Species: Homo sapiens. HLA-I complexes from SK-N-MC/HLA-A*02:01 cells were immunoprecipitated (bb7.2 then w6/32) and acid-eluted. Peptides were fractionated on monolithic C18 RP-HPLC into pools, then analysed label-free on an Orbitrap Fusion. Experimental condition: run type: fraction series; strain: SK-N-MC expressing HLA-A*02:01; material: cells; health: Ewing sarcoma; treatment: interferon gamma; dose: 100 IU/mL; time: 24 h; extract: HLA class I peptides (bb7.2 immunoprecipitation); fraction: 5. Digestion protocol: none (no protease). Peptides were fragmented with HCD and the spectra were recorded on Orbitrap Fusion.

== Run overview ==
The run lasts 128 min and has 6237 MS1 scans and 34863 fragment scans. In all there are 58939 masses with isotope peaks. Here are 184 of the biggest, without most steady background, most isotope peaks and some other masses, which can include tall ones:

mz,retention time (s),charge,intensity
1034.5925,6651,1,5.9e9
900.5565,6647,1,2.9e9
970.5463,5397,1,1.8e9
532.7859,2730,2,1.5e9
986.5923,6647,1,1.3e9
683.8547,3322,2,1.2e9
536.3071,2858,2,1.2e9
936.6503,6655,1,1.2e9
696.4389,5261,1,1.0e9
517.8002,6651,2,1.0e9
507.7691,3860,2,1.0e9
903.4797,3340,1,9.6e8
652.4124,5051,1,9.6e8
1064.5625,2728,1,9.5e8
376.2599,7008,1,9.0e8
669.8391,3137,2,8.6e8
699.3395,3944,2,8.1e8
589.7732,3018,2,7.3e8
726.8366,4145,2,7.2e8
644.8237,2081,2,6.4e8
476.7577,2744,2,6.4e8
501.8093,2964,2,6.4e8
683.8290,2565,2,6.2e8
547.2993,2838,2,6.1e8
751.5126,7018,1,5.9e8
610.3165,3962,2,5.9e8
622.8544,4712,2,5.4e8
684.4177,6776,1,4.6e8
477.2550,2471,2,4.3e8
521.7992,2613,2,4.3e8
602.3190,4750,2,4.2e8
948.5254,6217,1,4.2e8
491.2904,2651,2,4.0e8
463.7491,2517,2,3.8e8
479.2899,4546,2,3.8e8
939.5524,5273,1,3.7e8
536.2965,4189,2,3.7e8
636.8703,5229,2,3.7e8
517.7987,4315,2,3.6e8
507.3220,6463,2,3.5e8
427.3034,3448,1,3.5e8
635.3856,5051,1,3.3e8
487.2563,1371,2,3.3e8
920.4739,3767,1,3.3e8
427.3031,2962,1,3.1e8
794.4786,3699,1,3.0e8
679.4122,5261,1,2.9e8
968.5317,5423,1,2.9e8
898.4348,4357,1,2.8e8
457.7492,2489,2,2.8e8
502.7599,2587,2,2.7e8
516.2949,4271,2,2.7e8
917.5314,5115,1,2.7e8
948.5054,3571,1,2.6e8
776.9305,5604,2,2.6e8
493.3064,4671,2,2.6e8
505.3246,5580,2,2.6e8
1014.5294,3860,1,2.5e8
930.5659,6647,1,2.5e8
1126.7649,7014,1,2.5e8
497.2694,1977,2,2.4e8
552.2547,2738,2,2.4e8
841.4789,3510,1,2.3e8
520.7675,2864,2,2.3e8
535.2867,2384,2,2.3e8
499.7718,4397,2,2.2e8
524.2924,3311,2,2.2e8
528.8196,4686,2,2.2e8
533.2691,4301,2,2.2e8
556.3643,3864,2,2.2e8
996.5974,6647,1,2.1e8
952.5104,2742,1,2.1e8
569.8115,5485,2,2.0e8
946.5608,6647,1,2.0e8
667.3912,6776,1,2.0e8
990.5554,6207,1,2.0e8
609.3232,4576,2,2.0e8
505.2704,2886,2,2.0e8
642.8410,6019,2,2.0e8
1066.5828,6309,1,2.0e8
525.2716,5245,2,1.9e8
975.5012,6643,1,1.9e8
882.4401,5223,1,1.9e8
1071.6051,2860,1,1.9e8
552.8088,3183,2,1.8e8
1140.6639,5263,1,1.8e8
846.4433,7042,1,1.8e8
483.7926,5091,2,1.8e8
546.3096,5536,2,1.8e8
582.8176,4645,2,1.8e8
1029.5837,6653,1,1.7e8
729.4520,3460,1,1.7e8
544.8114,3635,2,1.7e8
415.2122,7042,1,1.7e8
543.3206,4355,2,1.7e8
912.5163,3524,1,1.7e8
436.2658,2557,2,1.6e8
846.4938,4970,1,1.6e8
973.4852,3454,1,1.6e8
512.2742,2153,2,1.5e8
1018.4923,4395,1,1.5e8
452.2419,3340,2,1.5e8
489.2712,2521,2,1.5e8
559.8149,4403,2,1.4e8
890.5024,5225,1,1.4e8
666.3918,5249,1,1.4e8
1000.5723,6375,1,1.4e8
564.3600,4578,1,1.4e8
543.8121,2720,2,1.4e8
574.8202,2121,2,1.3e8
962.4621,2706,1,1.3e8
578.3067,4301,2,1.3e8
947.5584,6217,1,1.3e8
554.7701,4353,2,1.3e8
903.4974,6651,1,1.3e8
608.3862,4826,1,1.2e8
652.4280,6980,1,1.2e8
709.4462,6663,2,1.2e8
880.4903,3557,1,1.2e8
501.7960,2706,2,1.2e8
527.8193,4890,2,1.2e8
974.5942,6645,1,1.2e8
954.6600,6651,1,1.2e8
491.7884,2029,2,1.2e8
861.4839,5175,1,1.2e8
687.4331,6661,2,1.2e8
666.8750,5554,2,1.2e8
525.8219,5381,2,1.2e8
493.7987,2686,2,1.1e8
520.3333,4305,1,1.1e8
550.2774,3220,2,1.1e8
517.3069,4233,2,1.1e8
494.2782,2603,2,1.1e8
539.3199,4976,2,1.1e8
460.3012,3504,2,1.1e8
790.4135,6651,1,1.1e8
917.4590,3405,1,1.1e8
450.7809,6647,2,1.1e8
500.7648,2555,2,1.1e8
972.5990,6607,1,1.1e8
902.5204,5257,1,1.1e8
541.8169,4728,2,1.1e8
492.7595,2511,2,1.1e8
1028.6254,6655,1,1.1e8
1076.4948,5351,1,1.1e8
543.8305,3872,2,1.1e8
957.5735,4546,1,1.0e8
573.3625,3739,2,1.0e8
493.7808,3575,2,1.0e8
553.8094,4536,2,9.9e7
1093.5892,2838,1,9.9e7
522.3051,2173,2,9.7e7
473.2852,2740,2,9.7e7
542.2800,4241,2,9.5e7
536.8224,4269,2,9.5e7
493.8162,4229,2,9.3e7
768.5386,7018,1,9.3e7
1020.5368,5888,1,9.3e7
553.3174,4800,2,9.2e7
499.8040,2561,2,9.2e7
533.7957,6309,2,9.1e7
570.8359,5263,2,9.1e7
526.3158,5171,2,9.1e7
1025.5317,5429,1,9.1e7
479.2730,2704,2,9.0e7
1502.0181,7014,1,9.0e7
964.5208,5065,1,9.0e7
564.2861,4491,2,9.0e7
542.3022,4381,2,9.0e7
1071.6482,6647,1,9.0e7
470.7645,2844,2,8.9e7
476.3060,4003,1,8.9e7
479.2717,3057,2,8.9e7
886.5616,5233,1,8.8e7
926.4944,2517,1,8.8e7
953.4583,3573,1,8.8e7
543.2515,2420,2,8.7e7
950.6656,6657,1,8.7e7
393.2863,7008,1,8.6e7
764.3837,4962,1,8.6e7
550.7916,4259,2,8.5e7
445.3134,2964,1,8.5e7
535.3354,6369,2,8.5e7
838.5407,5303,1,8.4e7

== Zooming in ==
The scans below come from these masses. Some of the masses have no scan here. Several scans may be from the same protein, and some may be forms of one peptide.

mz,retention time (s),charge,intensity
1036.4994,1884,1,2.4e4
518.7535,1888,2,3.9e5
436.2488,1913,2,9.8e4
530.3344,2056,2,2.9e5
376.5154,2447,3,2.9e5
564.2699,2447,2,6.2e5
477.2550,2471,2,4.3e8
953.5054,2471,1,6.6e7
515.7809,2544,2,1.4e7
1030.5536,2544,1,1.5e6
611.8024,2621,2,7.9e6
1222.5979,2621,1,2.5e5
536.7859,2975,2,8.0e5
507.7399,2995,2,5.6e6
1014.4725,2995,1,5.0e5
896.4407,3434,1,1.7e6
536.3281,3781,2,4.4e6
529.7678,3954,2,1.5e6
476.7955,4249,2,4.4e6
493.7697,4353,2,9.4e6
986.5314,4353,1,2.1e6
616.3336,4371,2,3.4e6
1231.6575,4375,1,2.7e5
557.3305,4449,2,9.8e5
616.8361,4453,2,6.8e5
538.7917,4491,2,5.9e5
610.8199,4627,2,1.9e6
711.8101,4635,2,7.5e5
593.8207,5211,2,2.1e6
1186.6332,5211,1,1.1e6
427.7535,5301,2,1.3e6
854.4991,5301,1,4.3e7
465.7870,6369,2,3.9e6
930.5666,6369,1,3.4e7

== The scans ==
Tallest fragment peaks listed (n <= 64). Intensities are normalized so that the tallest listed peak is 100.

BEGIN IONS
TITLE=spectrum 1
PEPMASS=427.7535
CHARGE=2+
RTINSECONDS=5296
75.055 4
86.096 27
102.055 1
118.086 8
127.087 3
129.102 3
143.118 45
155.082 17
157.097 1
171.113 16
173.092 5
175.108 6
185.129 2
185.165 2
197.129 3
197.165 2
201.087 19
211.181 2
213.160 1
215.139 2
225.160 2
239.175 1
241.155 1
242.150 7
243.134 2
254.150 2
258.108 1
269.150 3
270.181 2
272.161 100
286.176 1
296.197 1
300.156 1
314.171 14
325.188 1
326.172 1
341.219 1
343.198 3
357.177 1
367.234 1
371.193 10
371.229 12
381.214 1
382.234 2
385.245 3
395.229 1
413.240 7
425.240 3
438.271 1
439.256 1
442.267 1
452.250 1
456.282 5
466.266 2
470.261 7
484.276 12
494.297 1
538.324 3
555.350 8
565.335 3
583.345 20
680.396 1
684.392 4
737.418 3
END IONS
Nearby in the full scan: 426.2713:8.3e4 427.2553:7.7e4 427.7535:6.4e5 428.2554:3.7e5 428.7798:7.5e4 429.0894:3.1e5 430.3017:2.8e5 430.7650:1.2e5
Possible peptides:
1. GIAELVPGV (very strong)
Protein: RuvB-like 1 (RUVBL1, Q9Y265)
Fragment matches:
86.096,imm(L/I)
102.055,imm(E)
118.086,y1+
127.087,PG-CO internal
143.118,a2+
155.082,PG internal
157.097,y2-H2O+
171.113,b2+
173.092,AE-CO internal
175.108,y2+
185.129,IA internal
185.165,LV-CO internal
197.129,VP internal
201.087,AE internal
213.160,LV internal
215.139,EL-CO internal
242.150,b3+
243.134,EL internal
254.150,y3-H2O+
272.161,y3+
314.171,IAE internal
343.198,a4+
367.234,LVPG internal
371.193,b4+
371.229,y4+
413.240,AELV internal
439.256,ELVP internal
456.282,a5+
466.266,b5-H2O+
484.276,b5+
555.350,a6+
565.335,b6-H2O+
583.345,b6+
680.396,b7+
684.392,y7+
737.418,b8+

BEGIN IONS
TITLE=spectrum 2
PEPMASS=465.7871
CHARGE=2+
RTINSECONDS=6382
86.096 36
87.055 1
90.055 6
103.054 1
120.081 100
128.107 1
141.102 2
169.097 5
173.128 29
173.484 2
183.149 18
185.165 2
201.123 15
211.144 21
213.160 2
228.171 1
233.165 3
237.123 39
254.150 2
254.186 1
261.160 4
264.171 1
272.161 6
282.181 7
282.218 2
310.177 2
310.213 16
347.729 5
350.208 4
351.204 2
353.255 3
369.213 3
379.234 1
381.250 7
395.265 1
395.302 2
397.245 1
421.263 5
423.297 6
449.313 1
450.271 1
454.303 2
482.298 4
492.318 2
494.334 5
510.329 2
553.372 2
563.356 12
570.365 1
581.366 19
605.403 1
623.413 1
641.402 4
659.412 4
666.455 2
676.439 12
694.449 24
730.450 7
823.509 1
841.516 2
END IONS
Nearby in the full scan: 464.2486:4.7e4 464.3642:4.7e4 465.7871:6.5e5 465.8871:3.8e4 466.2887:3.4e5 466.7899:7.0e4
Possible peptides:
1. SIAPIVIFA (very strong)
Protein: RuvB-like 1 (RUVBL1, Q9Y265)
Fragment matches:
86.096,imm(L/I)
90.055,y1+
120.081,imm(F)
141.102,AP-CO internal
169.097,AP internal
173.128,a2+
183.149,PI-CO internal
185.165,IV-CO internal
201.123,b2+
211.144,PI internal
213.160,IV internal
233.165,IF-CO internal
237.123,y2+
254.150,b3-H2O+
261.160,IF internal
272.161,b3+
282.181,IAP internal
310.213,PIV internal
350.208,y3+
351.204,b4-H2O+
369.213,b4+
381.250,APIV internal
395.265,IAPI internal
423.297,PIVI internal
454.303,a5+
482.298,b5+
553.372,a6+
563.356,b6-H2O+
570.365,PIVIF internal
581.366,b6+
659.412,y6+
666.455,a7+
676.439,b7-H2O+
694.449,b7+
730.450,y7+
823.509,b8-H2O+
841.516,b8+

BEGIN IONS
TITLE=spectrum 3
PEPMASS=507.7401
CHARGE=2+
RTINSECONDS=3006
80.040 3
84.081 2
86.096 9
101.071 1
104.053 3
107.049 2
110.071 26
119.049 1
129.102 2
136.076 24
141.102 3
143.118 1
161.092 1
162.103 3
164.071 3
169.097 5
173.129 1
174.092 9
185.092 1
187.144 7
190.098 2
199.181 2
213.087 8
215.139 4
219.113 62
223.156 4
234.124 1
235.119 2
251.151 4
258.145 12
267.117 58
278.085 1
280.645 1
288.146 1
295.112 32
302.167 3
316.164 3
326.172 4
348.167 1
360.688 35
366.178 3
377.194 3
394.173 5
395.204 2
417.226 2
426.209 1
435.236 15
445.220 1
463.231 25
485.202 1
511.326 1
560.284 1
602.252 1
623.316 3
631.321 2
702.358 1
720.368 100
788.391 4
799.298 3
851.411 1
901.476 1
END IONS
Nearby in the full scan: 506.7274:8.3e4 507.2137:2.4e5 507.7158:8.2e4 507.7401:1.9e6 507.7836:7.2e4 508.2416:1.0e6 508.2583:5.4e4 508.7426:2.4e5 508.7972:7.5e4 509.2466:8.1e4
Possible peptides:
1. YMPDLHPAA (very strong)
Protein: Cbp/p300-interacting transactivator 2 (CITED2, Q99967)
Fragment matches:
86.096,imm(L/I)
104.053,imm(M)
110.071,imm(H)
136.076,imm(Y)
141.102,PA-CO internal
161.092,y2+
169.097,PA internal
185.092,PD-CO internal
213.087,PD internal
223.156,LH-CO internal
235.119,HP internal
251.151,LH internal
258.145,y3+
267.117,a2+
295.112,b2+
326.172,PDL internal
360.688,y7++
366.178,DLH internal
377.194,y4-H2O+
395.204,y4+
426.209,y8++
463.231,PDLH internal
560.284,PDLHP internal
623.316,y6+
631.321,PDLHPA internal
702.358,y7-H2O+
720.368,y7+
851.411,y8+

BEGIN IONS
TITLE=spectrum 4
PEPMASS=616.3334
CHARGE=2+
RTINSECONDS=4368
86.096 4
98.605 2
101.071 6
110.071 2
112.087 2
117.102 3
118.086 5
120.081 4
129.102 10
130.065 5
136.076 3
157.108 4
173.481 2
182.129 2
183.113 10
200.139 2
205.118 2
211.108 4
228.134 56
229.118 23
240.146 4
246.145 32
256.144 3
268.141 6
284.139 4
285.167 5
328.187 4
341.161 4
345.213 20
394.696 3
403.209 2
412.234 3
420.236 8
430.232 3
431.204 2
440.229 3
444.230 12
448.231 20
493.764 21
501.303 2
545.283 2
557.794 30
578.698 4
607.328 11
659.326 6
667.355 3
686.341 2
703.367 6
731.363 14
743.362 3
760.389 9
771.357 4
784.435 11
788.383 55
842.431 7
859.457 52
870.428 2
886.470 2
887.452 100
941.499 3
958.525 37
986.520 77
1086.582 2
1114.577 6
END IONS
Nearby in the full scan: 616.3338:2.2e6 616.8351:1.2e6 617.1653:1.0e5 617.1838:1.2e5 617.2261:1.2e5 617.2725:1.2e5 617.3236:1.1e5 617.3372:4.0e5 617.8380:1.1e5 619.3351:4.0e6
Possible peptides:
1. RQYPWGVVQV (very strong)
Protein: Septin-10 (SEPTIN10, Q9P0V9) (or a close relative)
Fragment matches:
101.071,imm(Q)
112.087,imm(R-NH3)
118.086,y1+
136.076,imm(Y)
228.134,y2-H2O+
229.118,y2-NH3+
246.145,y2+
256.144,PW-CO internal
268.141,b2-NH3+
284.139,PW internal
285.167,b2+
328.187,y3-NH3+
341.161,PWG internal
345.213,y3+
394.696,b6++
420.236,a3+
431.204,b3-NH3+
440.229,PWGV internal
444.230,b7++
448.231,b3+
493.764,b8++
501.303,y5+
545.283,b4+
557.794,b9++
607.328,p-H2O++
667.355,PWGVVQ internal
703.367,a5+
731.363,b5+
760.389,a6+
771.357,b6-NH3+
784.435,y7+
788.383,b6+
859.457,a7+
870.428,b7-NH3+
887.452,b7+
958.525,a8+
986.520,b8+
1086.582,a9+
1114.577,b9+

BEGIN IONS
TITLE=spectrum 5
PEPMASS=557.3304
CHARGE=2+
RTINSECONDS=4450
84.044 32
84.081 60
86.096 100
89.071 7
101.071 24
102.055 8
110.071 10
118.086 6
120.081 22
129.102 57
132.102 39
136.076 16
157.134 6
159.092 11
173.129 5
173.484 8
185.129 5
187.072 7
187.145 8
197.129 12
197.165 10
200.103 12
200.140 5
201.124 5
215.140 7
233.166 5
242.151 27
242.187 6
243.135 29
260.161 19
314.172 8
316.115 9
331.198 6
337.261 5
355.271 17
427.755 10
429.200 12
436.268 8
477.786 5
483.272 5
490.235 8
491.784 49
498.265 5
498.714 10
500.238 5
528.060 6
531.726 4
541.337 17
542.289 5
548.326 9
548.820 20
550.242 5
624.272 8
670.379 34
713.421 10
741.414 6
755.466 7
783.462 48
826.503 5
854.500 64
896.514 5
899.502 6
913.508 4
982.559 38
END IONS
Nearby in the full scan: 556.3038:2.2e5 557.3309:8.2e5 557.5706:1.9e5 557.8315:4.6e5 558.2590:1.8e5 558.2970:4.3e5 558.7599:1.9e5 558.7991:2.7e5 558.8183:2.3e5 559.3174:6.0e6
Possible peptides:
1. KLIGEELAQL (very strong)
Protein: Ataxin-3 (ATXN3, P54252)
Fragment matches:
84.044,imm(E-H2O)
84.081,imm(K-NH3)
86.096,imm(L/I)
101.071,imm(Q)
102.055,imm(E)
132.102,y1+
157.134,LA-CO internal
185.129,LA internal
187.072,GE internal
200.103,AQ internal
242.151,y2-H2O+
242.187,b2+
243.135,y2-NH3+
260.161,y2+
314.172,y3-NH3+
316.115,GEE internal
331.198,y3+
337.261,b3-H2O+
355.271,b3+
427.755,b8++
429.200,IGEE internal
483.272,b9-NH3++
491.784,b9++
541.337,b5+
548.326,p-H2O++
548.820,p-NH3++
670.379,b6+
755.466,a7+
783.462,b7+
826.503,a8+
854.500,b8+
982.559,b9+

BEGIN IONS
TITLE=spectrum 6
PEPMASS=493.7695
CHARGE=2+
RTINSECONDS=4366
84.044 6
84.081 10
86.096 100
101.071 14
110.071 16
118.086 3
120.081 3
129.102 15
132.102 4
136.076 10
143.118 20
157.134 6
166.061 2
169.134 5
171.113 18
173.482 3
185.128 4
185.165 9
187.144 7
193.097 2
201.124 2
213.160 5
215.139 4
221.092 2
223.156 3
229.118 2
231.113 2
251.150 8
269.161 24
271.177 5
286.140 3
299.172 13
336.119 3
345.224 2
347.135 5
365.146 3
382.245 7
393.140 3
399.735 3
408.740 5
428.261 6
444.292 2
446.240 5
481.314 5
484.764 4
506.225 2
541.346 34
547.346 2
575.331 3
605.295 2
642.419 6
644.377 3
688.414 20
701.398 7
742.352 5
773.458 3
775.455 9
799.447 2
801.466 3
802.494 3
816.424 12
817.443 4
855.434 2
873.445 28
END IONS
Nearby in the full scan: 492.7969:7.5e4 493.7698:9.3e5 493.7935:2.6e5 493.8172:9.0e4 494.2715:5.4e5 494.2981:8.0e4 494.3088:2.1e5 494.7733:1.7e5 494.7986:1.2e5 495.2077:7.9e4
Possible peptides:
1. IGDGYVIHL (very strong)
Protein: Phospholipase A and acyltransferase 4 (PLAAT4, Q9UL19)
Fragment matches:
86.096,imm(L/I)
110.071,imm(H)
132.102,y1+
136.076,imm(Y)
143.118,a2+
171.113,b2+
185.165,VI-CO internal
193.097,GY-CO internal
213.160,VI internal
221.092,GY internal
251.150,y2-H2O+
269.161,y2+
286.140,b3+
336.119,DGY internal
382.245,y3+
393.140,GDGY internal
481.314,y4+
484.764,p-H2O++
506.225,b5+
605.295,b6+
644.377,y5+
701.398,y6+
816.424,y7+
855.434,b8+
873.445,y8+
Probable co-eluting peptide: GLQFPVGRI/2 at m/z 493.79, with b3+ 299.172, y3+ 345.224, y4+ 444.292, b4+ 446.240, y5+ 541.346, y6+ 688.414

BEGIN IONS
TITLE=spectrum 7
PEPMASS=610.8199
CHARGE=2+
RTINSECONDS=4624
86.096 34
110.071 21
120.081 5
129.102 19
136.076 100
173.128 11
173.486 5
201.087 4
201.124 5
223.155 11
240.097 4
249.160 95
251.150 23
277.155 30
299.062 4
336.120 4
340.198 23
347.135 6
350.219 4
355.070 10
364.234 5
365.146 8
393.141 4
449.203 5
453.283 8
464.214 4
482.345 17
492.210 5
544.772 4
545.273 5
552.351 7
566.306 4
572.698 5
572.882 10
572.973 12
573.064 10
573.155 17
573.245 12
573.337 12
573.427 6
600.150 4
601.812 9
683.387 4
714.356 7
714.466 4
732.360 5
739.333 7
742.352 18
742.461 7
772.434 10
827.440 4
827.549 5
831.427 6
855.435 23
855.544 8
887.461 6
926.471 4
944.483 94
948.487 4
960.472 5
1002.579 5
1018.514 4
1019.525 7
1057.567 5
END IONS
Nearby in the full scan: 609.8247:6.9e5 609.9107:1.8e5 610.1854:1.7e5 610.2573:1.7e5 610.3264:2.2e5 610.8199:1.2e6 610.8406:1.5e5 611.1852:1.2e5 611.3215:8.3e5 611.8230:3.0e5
Possible peptides:
1. YIGDGYVIHLA (very strong)
Protein: Phospholipase A and acyltransferase 4 (PLAAT4, Q9UL19)
Fragment matches:
86.096,imm(L/I)
110.071,imm(H)
136.076,imm(Y)
223.155,IH-CO internal
249.160,a2+
251.150,IH internal
277.155,b2+
336.120,DGY internal
340.198,y3+
350.219,VIH internal
364.234,IHL internal
393.141,GDGY internal
449.203,b4+
453.283,y4+
552.351,y5+
601.812,p-H2O++
772.434,y7+
887.461,y8+
926.471,y9-H2O+
944.483,y9+
1057.567,y10+

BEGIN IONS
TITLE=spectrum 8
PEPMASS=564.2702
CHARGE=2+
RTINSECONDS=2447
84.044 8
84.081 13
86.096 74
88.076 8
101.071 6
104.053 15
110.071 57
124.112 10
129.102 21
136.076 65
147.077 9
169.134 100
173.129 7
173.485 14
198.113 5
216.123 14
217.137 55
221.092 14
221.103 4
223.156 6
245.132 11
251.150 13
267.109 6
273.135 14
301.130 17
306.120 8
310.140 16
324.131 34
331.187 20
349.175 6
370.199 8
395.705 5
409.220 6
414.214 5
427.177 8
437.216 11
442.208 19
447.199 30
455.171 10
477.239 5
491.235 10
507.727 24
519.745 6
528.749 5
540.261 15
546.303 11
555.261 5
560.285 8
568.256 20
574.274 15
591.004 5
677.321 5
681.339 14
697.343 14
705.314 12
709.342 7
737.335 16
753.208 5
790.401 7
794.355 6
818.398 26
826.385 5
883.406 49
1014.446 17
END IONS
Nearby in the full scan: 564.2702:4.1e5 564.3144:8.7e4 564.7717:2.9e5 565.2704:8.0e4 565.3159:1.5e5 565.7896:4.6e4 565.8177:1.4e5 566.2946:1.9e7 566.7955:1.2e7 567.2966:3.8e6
Possible peptides:
1. LMGEHIHYGA (very strong)
Protein: Cbp/p300-interacting transactivator 2 (CITED2, Q99967)
Fragment matches:
84.044,imm(E-H2O)
86.096,imm(L/I)
104.053,imm(M)
110.071,imm(H)
136.076,imm(Y)
147.077,y2+
217.137,a2+
221.092,YG internal
223.156,HI-CO internal
245.132,b2+
251.150,HI internal
267.109,EH internal
273.135,HY-CO internal
301.130,HY internal
306.120,GEH-H2O internal
310.140,y3+
324.131,GEH internal
349.175,y6++
414.214,IHY internal
437.216,GEHI internal
442.208,y8++
447.199,y4+
455.171,MGEH internal
491.235,b8++
507.727,y9++
519.745,b9++
540.261,a5+
555.261,p-H2O++
560.285,y5+
568.256,b5+
681.339,b6+
697.343,y6+
790.401,a7+
818.398,b7+
826.385,y7+
883.406,y8+
1014.446,y9+

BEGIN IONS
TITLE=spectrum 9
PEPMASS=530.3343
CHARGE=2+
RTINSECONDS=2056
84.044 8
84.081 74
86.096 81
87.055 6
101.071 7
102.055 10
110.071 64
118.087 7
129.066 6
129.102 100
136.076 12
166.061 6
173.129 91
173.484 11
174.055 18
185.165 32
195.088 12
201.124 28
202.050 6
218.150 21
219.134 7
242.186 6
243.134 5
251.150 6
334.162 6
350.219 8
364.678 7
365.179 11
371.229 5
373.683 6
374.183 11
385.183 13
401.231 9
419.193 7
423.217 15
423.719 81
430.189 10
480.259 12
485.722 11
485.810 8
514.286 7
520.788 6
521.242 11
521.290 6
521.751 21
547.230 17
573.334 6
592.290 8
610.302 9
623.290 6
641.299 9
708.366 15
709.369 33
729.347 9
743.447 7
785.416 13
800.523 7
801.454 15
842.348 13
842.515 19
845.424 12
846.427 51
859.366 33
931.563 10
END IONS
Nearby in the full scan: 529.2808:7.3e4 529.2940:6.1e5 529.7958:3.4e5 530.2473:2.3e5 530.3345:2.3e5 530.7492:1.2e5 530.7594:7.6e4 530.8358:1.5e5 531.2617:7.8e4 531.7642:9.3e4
Possible peptides:
1. KMLKEIVKA (moderate)
Protein: Probable ATP-dependent RNA helicase DDX27 (DDX27, Q96GQ7), if the peptide is right
Fragment matches:
84.044,imm(E-H2O)
84.081,imm(K-NH3)
86.096,imm(L/I)
102.055,imm(E)
201.124,y2-NH3+
218.150,y2+
485.810,b8++
743.447,b6+
800.523,y7+
842.515,b7+
931.563,y8+

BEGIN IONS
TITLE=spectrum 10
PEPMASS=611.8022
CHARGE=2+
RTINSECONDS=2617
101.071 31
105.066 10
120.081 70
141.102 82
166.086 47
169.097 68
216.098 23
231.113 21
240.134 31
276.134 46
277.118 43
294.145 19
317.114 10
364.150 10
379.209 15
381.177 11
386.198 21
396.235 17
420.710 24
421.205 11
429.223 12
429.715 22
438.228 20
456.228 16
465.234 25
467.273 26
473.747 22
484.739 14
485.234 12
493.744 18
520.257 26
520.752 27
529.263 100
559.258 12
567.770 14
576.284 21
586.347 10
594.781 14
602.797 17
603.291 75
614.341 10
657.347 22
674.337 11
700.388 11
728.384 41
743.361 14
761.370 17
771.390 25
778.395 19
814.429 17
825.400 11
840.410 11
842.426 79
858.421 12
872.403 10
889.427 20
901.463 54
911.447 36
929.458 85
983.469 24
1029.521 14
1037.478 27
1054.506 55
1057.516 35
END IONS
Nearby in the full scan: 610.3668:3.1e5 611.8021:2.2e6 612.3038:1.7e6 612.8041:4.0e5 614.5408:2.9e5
Possible peptides:
1. APAARFNNSQF (very strong)
Protein: Cbp/p300-interacting transactivator 2 (CITED2, Q99967)
Fragment matches:
101.071,imm(Q)
120.081,imm(F)
141.102,a2+
166.086,y1+
169.097,b2+
216.098,SQ internal
240.134,b3+
276.134,y2-H2O+
277.118,y2-NH3+
294.145,y2+
364.150,y3-NH3+
381.177,y3+
396.235,PAAR internal
456.228,b9-H2O++
465.234,b9++
467.273,b5+
520.257,b10-H2O++
520.752,b10-NH3++
529.263,b10++
567.770,y10-NH3++
576.284,y10++
586.347,a6+
602.797,p-H2O++
603.291,p-NH3++
614.341,b6+
657.347,PAARFN internal
700.388,a7+
728.384,b7+
814.429,a8+
825.400,b8-NH3+
842.426,b8+
901.463,a9+
911.447,b9-H2O+
929.458,b9+
983.469,y8+
1029.521,a10+
1037.478,y9-NH3+
1054.506,y9+
1057.516,b10+

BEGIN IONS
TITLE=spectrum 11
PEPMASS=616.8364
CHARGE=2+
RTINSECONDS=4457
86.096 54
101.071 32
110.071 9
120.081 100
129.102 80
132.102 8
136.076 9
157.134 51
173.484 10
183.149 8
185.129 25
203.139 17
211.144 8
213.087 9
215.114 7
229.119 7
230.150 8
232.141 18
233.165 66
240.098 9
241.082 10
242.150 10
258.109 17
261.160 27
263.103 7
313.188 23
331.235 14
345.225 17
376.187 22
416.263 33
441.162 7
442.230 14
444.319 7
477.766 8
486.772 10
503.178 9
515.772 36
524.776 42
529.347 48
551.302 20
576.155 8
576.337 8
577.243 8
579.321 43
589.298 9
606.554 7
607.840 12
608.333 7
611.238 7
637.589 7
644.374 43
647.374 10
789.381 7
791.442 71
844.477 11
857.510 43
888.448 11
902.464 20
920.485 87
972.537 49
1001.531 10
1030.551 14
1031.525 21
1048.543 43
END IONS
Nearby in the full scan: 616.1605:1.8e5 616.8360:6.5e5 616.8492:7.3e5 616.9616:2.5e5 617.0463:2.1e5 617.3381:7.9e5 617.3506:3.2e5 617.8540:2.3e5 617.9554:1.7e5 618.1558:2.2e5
Possible peptides:
1. ALQEFDLALRG (very strong)
Protein: Probable ATP-dependent RNA helicase DDX27 (DDX27, Q96GQ7)
Fragment matches:
86.096,imm(L/I)
101.071,imm(Q)
120.081,imm(F)
157.134,a2+
185.129,b2+
215.114,y2-NH3+
229.119,DL internal
232.141,y2+
240.098,QE-H2O internal
242.150,LQ internal
258.109,QE internal
263.103,FD internal
313.188,b3+
345.225,y3+
376.187,FDL internal
416.263,y4+
442.230,b4+
515.772,y9-H2O++
524.776,y9++
529.347,y5+
579.321,b10++
589.298,b5+
644.374,y6+
791.442,y7+
888.448,b8+
920.485,y8+
1001.531,b9+
1031.525,y9-NH3+
1048.543,y9+

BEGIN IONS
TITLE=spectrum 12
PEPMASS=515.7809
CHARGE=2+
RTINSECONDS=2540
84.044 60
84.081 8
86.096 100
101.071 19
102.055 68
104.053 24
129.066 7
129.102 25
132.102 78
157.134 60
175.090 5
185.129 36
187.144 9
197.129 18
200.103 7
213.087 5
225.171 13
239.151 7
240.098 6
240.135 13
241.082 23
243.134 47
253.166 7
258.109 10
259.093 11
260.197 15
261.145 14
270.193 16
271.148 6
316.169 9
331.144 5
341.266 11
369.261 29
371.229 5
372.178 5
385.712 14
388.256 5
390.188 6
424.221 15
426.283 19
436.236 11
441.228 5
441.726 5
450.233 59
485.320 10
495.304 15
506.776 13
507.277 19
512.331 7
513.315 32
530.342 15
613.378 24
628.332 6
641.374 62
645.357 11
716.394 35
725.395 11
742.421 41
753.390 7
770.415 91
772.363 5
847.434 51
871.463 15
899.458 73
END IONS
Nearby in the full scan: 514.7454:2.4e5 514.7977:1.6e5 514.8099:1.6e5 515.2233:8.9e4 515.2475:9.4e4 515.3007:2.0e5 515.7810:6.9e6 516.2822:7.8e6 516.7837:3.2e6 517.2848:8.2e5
Possible peptides:
1. RLVGSQEEL (very strong)
Protein: 26S proteasome non-ATPase regulatory subunit 2 (PSMD2, Q13200)
Fragment matches:
84.044,imm(E-H2O)
86.096,imm(L/I)
101.071,imm(Q)
102.055,imm(E)
132.102,y1+
240.098,QE-H2O internal
241.082,EE-H2O internal
243.134,y2-H2O+
253.166,b2-NH3+
258.109,QE internal
259.093,EE internal
261.145,y2+
270.193,b2+
341.266,a3+
369.261,b3+
372.178,y3-H2O+
385.712,b7++
390.188,y3+
426.283,b4+
441.228,b8-H2O++
441.726,b8-H2O++ 13C
450.233,b8++
485.320,a5+
495.304,b5-H2O+
506.776,p-H2O++
513.315,b5+
613.378,a6+
641.374,b6+
742.421,a7+
753.390,b7-NH3+
770.415,b7+
871.463,a8+
899.458,b8+
Probable co-eluting peptide: ALMAQEQKL/2 at m/z 516.28, with b2+ 185.129, y2+ 260.197, b3+ 316.169, y3+ 388.256, y5+ 645.357, y6+ 716.394, b7+ 772.363, y7+ 847.434

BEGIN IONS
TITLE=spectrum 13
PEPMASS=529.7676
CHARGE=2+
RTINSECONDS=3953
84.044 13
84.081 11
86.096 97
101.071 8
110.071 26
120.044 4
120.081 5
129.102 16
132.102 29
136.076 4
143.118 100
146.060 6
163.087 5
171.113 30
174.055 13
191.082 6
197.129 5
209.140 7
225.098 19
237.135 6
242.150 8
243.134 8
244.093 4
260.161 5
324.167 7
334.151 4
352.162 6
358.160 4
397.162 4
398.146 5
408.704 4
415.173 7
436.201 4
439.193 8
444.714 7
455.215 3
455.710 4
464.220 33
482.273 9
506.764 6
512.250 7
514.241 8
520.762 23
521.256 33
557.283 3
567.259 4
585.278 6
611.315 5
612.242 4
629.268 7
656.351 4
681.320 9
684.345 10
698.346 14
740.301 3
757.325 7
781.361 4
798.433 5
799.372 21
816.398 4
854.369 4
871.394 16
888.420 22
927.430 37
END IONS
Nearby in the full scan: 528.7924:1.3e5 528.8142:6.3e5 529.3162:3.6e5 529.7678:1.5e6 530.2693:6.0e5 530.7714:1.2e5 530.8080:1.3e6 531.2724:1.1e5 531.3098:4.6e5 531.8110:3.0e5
Possible peptides:
1. GLAQQWDQL (moderate)
Protein: Spectrin alpha chain, non-erythrocytic 1 (SPTAN1, Q13813) (or a close relative), if the peptide is right
Fragment matches:
84.044,imm(Q-NH3)
86.096,imm(L/I)
101.071,imm(Q)
132.102,y1+
143.118,a2+
171.113,b2+
242.150,b3+
243.134,y2-NH3+
244.093,DQ internal
260.161,y2+
358.160,y3-NH3+
514.241,AQQW internal
520.762,p-H2O++
521.256,p-NH3++
656.351,a6+
684.345,b6+
781.361,b7-H2O+
799.372,b7+
871.394,y7-NH3+
888.420,y7+
927.430,b8+

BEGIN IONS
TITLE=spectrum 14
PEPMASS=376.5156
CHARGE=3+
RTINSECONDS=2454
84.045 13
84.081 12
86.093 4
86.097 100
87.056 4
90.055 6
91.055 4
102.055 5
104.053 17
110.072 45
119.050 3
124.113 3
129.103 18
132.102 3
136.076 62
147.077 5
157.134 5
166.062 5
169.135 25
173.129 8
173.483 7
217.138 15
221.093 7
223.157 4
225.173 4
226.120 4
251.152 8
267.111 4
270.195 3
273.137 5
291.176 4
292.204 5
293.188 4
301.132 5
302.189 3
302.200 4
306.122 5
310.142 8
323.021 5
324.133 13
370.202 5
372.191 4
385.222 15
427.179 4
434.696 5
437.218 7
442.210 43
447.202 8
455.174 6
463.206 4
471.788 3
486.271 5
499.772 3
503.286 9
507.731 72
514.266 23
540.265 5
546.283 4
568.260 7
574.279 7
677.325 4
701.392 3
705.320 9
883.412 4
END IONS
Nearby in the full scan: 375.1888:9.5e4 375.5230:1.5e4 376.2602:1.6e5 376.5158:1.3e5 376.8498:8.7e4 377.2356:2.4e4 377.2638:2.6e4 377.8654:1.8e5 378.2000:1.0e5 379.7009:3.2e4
The same neutral mass as scan 8, at another charge and at about the same time. The peaks in common include scan 8's b5+, y2+, y3+, y4+, y8+, y8++ and y9++.
Possible peptides:
1. LMGEHIHYGA (very strong)
Protein: Cbp/p300-interacting transactivator 2 (CITED2, Q99967)
Fragment matches:
84.045,imm(E-H2O)
86.097,imm(L/I)
90.055,y1+
102.055,imm(E)
104.053,imm(M)
110.072,imm(H)
136.076,imm(Y)
147.077,y2+
217.138,a2+
221.093,YG internal
223.157,HI-CO internal
251.152,HI internal
267.111,EH internal
273.137,HY-CO internal
301.132,HY internal
306.122,GEH-H2O internal
310.142,y3+
324.133,GEH internal
437.218,GEHI internal
442.210,y8++
447.202,y4+
455.174,MGEH internal
507.731,y9++
540.265,a5+
568.260,b5+
883.412,y8+

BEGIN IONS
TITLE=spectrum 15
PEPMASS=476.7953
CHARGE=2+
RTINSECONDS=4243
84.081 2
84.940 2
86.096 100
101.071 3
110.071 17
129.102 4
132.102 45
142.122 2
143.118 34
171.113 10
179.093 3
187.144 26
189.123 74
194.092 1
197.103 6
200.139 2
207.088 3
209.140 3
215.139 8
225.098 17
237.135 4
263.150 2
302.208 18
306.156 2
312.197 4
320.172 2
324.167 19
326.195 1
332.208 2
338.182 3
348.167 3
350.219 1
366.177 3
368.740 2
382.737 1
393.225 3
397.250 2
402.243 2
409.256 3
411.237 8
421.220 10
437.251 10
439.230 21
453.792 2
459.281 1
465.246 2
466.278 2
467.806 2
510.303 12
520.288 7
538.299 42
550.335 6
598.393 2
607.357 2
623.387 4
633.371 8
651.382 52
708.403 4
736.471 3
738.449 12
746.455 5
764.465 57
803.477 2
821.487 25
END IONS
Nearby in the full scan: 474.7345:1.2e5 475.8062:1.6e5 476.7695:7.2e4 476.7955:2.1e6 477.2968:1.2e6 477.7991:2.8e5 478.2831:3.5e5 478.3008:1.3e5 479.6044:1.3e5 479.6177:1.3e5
Possible peptides:
1. SHVLTLLGL (moderate)
2. TISHVIIGL (very weak)
The fragments do not clearly separate these candidates.
Fragment matches (first sequence):
86.096,imm(L/I)
110.071,imm(H)
132.102,y1+
171.113,y2-H2O+
187.144,LT-CO internal
189.123,y2+
197.103,a2+
207.088,b2-H2O+
209.140,HV-CO internal
215.139,LT internal
225.098,b2+
237.135,HV internal
302.208,y3+
306.156,b3-H2O+
324.167,b3+
326.195,b6++
350.219,HVL internal
382.737,b7++
402.243,b8-H2O++
409.256,a4+
437.251,b4+
510.303,a5+
520.288,b5-H2O+
538.299,b5+
623.387,a6+
633.371,b6-H2O+
651.382,b6+
736.471,a7+
746.455,b7-H2O+
764.465,b7+
803.477,b8-H2O+
821.487,b8+

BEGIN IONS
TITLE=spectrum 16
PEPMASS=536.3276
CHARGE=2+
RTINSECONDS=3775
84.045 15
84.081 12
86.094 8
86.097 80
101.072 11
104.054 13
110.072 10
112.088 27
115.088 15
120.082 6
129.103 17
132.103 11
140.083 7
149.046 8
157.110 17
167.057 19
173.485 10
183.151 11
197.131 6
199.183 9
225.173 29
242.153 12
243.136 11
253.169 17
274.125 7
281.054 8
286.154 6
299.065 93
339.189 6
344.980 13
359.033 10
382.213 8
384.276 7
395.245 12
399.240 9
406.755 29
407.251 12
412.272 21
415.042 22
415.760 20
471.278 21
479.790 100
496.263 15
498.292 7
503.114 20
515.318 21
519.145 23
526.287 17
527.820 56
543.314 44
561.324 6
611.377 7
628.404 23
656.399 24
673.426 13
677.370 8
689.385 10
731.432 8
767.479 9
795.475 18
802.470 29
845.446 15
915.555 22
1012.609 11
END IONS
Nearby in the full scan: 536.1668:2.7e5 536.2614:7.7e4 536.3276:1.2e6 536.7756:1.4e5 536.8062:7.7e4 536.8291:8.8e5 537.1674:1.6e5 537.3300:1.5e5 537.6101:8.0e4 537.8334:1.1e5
Possible peptides:
1. RLAAMLRQL (very strong)
Protein: 26S proteasome non-ATPase regulatory subunit 2 (PSMD2, Q13200)
Fragment matches:
84.045,imm(Q-NH3)
86.097,imm(L/I)
101.072,imm(Q)
104.054,imm(M)
112.088,imm(R-NH3)
132.103,y1+
242.153,y2-H2O+
243.136,y2-NH3+
253.169,b2-NH3+
274.125,AAM internal
384.276,a4+
395.245,b4-NH3+
399.240,y3-NH3+
406.755,b7++
412.272,b4+
515.318,a5+
526.287,b5-NH3+
527.820,p-NH3++
543.314,b5+
628.404,a6+
656.399,b6+
731.432,y6+
795.475,b7-NH3+
802.470,y7+
915.555,y8+

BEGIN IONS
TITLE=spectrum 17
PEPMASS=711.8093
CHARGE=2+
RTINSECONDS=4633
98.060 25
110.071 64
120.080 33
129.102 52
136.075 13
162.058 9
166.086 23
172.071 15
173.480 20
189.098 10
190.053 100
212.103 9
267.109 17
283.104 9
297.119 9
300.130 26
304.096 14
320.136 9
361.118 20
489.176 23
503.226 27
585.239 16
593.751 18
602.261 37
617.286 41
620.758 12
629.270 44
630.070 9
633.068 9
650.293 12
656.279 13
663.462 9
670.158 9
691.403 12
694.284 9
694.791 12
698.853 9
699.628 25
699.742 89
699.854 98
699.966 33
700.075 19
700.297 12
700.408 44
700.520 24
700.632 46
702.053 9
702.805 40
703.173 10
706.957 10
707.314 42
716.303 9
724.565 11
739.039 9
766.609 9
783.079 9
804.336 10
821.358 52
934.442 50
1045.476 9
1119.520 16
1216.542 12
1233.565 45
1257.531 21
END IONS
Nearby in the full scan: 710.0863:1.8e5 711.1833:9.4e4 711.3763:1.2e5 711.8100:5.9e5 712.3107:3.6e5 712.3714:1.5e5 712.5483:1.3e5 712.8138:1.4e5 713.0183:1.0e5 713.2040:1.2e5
Possible peptides:
1. [+42.0106]-M[+15.9949]NGQLNGFHEAF (very strong)
Protein: S-adenosylmethionine synthase isoform type-2 (MAT2A, P31153)
Fragment matches:
110.071,imm(H)
120.080,imm(F)
162.058,a1+
166.086,y1+
172.071,NG internal
190.053,b1+
267.109,HE internal
297.119,b3-CH4SO+
300.130,NGQ internal
304.096,b2+
361.118,b3+
489.176,b4+
503.226,y4+
585.239,b5-NH3+
593.751,b10++
602.261,b5+
617.286,y11++
620.758,b11-NH3++
629.270,b11++
650.293,y5+
702.805,p-H2O++
707.314,y6+
716.303,b6+
804.336,y7-NH3+
821.358,y7+
934.442,y8+
1045.476,y9-NH3+
1119.520,y10+
1216.542,y11-NH3+
1233.565,y11+
1257.531,b11+

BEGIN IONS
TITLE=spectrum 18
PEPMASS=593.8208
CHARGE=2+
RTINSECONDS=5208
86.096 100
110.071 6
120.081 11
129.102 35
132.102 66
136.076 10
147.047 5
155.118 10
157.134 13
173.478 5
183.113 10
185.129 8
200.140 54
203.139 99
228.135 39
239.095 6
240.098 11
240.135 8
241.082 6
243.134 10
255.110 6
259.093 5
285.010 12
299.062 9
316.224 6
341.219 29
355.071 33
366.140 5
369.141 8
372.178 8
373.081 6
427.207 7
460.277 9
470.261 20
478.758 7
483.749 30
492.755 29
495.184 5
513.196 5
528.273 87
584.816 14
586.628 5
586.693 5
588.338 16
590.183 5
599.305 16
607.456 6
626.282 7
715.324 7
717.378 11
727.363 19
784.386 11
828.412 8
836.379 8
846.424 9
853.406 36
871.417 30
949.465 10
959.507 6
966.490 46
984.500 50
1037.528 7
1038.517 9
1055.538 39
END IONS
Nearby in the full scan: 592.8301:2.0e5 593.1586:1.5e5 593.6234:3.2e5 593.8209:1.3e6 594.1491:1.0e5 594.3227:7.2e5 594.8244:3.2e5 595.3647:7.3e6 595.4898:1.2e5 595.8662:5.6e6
Possible peptides:
1. NLLEEQGSIAL (very strong)
Protein: Spectrin alpha chain, non-erythrocytic 1 (SPTAN1, Q13813)
Fragment matches:
86.096,imm(L/I)
132.102,y1+
185.129,y2-H2O+
200.140,a2+
203.139,y2+
228.135,b2+
241.082,EE-H2O internal
243.134,LE internal
259.093,EE internal
316.224,y3+
341.219,b3+
372.178,LEE internal
460.277,y5+
470.261,b4+
584.816,p-H2O++
588.338,y6+
599.305,b5+
717.378,y7+
727.363,b6+
784.386,b7+
828.412,y8-H2O+
846.424,y8+
853.406,b8-H2O+
871.417,b8+
959.507,y9+
966.490,b9-H2O+
984.500,b9+
1037.528,b10-H2O+
1038.517,b10-NH3+
1055.538,b10+

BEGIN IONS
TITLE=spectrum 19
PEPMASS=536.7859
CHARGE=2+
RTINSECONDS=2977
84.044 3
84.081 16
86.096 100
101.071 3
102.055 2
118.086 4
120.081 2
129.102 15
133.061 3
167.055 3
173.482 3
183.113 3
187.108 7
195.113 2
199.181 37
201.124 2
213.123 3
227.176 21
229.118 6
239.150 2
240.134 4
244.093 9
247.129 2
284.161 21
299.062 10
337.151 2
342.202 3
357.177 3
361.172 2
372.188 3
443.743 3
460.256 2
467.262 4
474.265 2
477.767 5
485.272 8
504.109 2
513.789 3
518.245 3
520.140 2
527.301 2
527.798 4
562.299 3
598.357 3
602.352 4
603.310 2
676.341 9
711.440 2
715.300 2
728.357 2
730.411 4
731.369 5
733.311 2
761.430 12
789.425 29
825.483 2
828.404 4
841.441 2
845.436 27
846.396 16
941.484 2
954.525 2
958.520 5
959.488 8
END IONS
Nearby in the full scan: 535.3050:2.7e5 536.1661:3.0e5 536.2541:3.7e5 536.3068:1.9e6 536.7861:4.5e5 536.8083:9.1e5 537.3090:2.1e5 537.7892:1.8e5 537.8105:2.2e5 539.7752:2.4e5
Possible peptides:
1. ILDQERADL (very strong)
Protein: Spectrin alpha chain, non-erythrocytic 1 (SPTAN1, Q13813)
Fragment matches:
84.044,imm(E-H2O)
86.096,imm(L/I)
101.071,imm(Q)
102.055,imm(E)
199.181,a2+
227.176,b2+
229.118,y2-H2O+
244.093,DQ internal
247.129,y2+
342.202,b3+
357.177,LDQ internal
474.265,y4+
603.310,y5+
731.369,y6+
846.396,y7+
959.488,y8+

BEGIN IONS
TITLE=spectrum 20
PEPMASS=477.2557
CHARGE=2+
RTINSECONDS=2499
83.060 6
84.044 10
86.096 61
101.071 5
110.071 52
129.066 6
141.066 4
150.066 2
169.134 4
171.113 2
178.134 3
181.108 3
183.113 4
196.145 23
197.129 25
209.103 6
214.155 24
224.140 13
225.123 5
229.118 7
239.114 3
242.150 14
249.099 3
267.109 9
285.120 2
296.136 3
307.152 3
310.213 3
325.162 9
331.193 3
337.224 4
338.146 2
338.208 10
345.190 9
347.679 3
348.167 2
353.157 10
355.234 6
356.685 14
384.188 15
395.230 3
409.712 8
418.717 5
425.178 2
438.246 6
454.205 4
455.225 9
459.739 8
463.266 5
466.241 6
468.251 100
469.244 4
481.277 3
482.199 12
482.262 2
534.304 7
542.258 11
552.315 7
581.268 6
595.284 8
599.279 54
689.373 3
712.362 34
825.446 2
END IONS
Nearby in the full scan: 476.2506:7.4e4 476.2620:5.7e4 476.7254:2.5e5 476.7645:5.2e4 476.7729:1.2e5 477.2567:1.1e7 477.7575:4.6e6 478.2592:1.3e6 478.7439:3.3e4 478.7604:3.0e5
Possible peptides:
1. QLLGSAHEV (very strong)
Protein: Spectrin alpha chain, non-erythrocytic 1 (SPTAN1, Q13813)
Fragment matches:
84.044,imm(E-H2O)
86.096,imm(L/I)
101.071,a1+
110.071,imm(H)
171.113,LG internal
181.108,AH-CO internal
209.103,AH internal
214.155,a2+
224.140,b2-H2O+
225.123,b2-NH3+
229.118,y2-H2O+
239.114,HE-CO internal
242.150,b2+
249.099,HE-H2O internal
267.109,HE internal
296.136,SAH internal
337.224,b3-H2O+
338.146,AHE internal
338.208,b3-NH3+
345.190,b7-H2O++
347.679,y7-H2O++
353.157,GSAH internal
355.234,b3+
356.685,y7++
384.188,y3+
395.230,b4-NH3+
409.712,b8-H2O++
418.717,b8++
425.178,SAHE internal
455.225,y4+
468.251,p-H2O++
481.277,b5-H2O+
482.262,b5-NH3+
542.258,y5+
552.315,b6-H2O+
581.268,y6-H2O+
599.279,y6+
689.373,b7-H2O+
712.362,y7+
825.446,y8+

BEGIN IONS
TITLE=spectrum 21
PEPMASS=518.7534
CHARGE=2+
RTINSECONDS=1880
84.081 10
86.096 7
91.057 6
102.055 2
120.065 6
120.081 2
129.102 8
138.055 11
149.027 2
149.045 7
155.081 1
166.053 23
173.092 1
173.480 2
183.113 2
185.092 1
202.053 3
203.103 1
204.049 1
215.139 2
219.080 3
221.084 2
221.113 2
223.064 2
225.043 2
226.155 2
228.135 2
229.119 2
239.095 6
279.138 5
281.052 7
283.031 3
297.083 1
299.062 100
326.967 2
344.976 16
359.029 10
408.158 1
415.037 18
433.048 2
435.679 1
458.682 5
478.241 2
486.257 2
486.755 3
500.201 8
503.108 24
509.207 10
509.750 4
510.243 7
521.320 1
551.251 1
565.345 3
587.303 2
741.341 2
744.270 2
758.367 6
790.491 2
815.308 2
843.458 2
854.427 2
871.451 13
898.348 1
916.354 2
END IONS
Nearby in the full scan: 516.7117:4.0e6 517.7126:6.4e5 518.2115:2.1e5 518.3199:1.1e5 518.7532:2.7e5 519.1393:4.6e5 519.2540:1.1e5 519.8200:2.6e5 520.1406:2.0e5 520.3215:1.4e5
Possible peptides:
1. KLDETGNLM[+15.9949] (very strong)
Protein: Spectrin alpha chain, non-erythrocytic 1 (SPTAN1, Q13813)
Fragment matches:
84.081,imm(K-NH3)
86.096,imm(L/I)
102.055,imm(E)
166.053,y1+
215.139,y2-CH4SO+
279.138,y2+
486.257,b4+
486.755,p-CH4SO++
509.750,p-H2O++
510.243,p-NH3++
551.251,y5+
587.303,b5+
741.341,b7-NH3+
758.367,b7+
843.458,a8+
854.427,b8-NH3+
871.451,b8+

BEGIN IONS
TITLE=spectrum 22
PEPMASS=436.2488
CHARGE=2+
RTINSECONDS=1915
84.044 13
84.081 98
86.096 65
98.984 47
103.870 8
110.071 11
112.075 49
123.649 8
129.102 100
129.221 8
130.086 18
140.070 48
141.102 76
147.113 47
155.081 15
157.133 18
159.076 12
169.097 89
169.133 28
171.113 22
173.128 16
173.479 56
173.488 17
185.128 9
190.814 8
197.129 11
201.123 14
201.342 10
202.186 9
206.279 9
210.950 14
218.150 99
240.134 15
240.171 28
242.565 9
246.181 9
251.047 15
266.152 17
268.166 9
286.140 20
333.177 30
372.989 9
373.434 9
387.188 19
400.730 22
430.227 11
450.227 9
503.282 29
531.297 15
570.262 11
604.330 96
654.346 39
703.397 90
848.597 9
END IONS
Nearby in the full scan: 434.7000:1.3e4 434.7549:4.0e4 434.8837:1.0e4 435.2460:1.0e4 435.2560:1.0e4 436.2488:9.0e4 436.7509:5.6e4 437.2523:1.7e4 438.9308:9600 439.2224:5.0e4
Possible peptides: none found

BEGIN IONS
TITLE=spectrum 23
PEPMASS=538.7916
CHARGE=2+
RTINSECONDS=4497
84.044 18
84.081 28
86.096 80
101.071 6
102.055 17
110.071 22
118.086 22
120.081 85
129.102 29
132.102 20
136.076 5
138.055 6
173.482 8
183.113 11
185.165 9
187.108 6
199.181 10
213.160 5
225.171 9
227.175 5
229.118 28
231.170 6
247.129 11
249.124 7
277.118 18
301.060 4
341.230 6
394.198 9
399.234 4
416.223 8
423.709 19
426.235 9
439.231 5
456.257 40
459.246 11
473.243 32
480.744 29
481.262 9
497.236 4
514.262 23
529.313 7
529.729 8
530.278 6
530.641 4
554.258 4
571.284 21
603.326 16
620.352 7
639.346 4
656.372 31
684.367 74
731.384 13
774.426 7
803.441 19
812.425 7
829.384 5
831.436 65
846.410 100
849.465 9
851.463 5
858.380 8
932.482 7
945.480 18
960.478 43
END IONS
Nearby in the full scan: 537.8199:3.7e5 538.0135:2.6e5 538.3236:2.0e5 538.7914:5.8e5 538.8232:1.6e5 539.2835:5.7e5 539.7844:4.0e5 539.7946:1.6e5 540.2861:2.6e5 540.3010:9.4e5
Possible peptides:
1. RIADFQDVL (very strong)
Protein: TBC1 domain family member 13 (TBC1D13, Q9NVG8)
Fragment matches:
84.044,imm(Q-NH3)
86.096,imm(L/I)
101.071,imm(Q)
120.081,imm(F)
132.102,y1+
213.160,y2-H2O+
231.170,y2+
341.230,b3+
423.709,b7++
439.231,b4-NH3+
456.257,b4+
473.243,b8++
530.278,p-NH3++
603.326,b5+
731.384,b6+
829.384,b7-NH3+
846.410,b7+
945.480,b8+

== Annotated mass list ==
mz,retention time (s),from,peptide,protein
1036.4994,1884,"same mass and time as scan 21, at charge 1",KLDETGNLM[+15.9949],SPTAN1
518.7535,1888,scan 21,KLDETGNLM[+15.9949],SPTAN1
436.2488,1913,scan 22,unknown,-
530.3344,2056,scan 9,KMLKEIVKA (uncertain),"DDX27, if the peptide is right"
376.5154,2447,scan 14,LMGEHIHYGA,CITED2
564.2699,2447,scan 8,LMGEHIHYGA,CITED2
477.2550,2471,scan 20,QLLGSAHEV,SPTAN1
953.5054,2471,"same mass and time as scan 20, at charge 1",QLLGSAHEV,SPTAN1
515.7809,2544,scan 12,RLVGSQEEL,PSMD2
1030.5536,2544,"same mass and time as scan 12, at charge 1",RLVGSQEEL,PSMD2
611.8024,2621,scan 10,APAARFNNSQF,CITED2
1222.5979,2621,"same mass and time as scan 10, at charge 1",APAARFNNSQF,CITED2
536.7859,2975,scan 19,ILDQERADL,SPTAN1
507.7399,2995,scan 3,YMPDLHPAA,CITED2
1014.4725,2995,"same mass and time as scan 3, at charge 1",YMPDLHPAA,CITED2
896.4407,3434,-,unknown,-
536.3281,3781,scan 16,RLAAMLRQL,PSMD2
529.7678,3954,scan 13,GLAQQWDQL (uncertain),"SPTAN1 (or a close relative), if the peptide is right"
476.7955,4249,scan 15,SHVLTLLGL (uncertain),-
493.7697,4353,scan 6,IGDGYVIHL,PLAAT4
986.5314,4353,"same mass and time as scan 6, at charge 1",IGDGYVIHL,PLAAT4
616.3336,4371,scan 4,RQYPWGVVQV,SEPTIN10 (or a close relative)
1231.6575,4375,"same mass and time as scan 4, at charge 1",RQYPWGVVQV,SEPTIN10 (or a close relative)
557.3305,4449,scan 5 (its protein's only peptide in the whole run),KLIGEELAQL,ATXN3 (rests on one peptide)
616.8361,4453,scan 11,ALQEFDLALRG,DDX27
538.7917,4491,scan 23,RIADFQDVL,TBC1D13
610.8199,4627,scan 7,YIGDGYVIHLA,PLAAT4
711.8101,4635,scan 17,[+42.0106]-M[+15.9949]NGQLNGFHEAF,MAT2A
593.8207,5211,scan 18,NLLEEQGSIAL,SPTAN1
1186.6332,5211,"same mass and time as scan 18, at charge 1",NLLEEQGSIAL,SPTAN1
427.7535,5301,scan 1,GIAELVPGV,RUVBL1
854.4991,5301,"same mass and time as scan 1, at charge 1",GIAELVPGV,RUVBL1
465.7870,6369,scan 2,SIAPIVIFA,RUVBL1
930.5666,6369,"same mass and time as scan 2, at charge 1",SIAPIVIFA,RUVBL1

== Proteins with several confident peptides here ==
- Scans 1 and 2: 2 peptides of RuvB-like 1 (RUVBL1, Q9Y265). These scans cover residues 290-298 and 322-330 of its 456 residues.
- Scans 3, 8, 10 and 14: 3 peptides of Cbp/p300-interacting transactivator 2 (CITED2, Q99967). These scans cover residues 51-60, 88-98 and 134-142 of its 270 residues.
- Scans 6 and 7: 2 peptides of Phospholipase A and acyltransferase 4 (PLAAT4, Q9UL19). These scans cover residues 27-37 of its 164 residues.
- Scans 12 and 16: 2 peptides of 26S proteasome non-ATPase regulatory subunit 2 (PSMD2, Q13200). These scans cover residues 143-151 and 740-748 of its 908 residues.
- Scans 18, 19, 20 and 21: 4 peptides of Spectrin alpha chain, non-erythrocytic 1 (SPTAN1, Q13813). These scans cover residues 101-109, 1034-1044, 1227-1235 and 1422-1430 of its 2472 residues. Scan 13 may belong here too.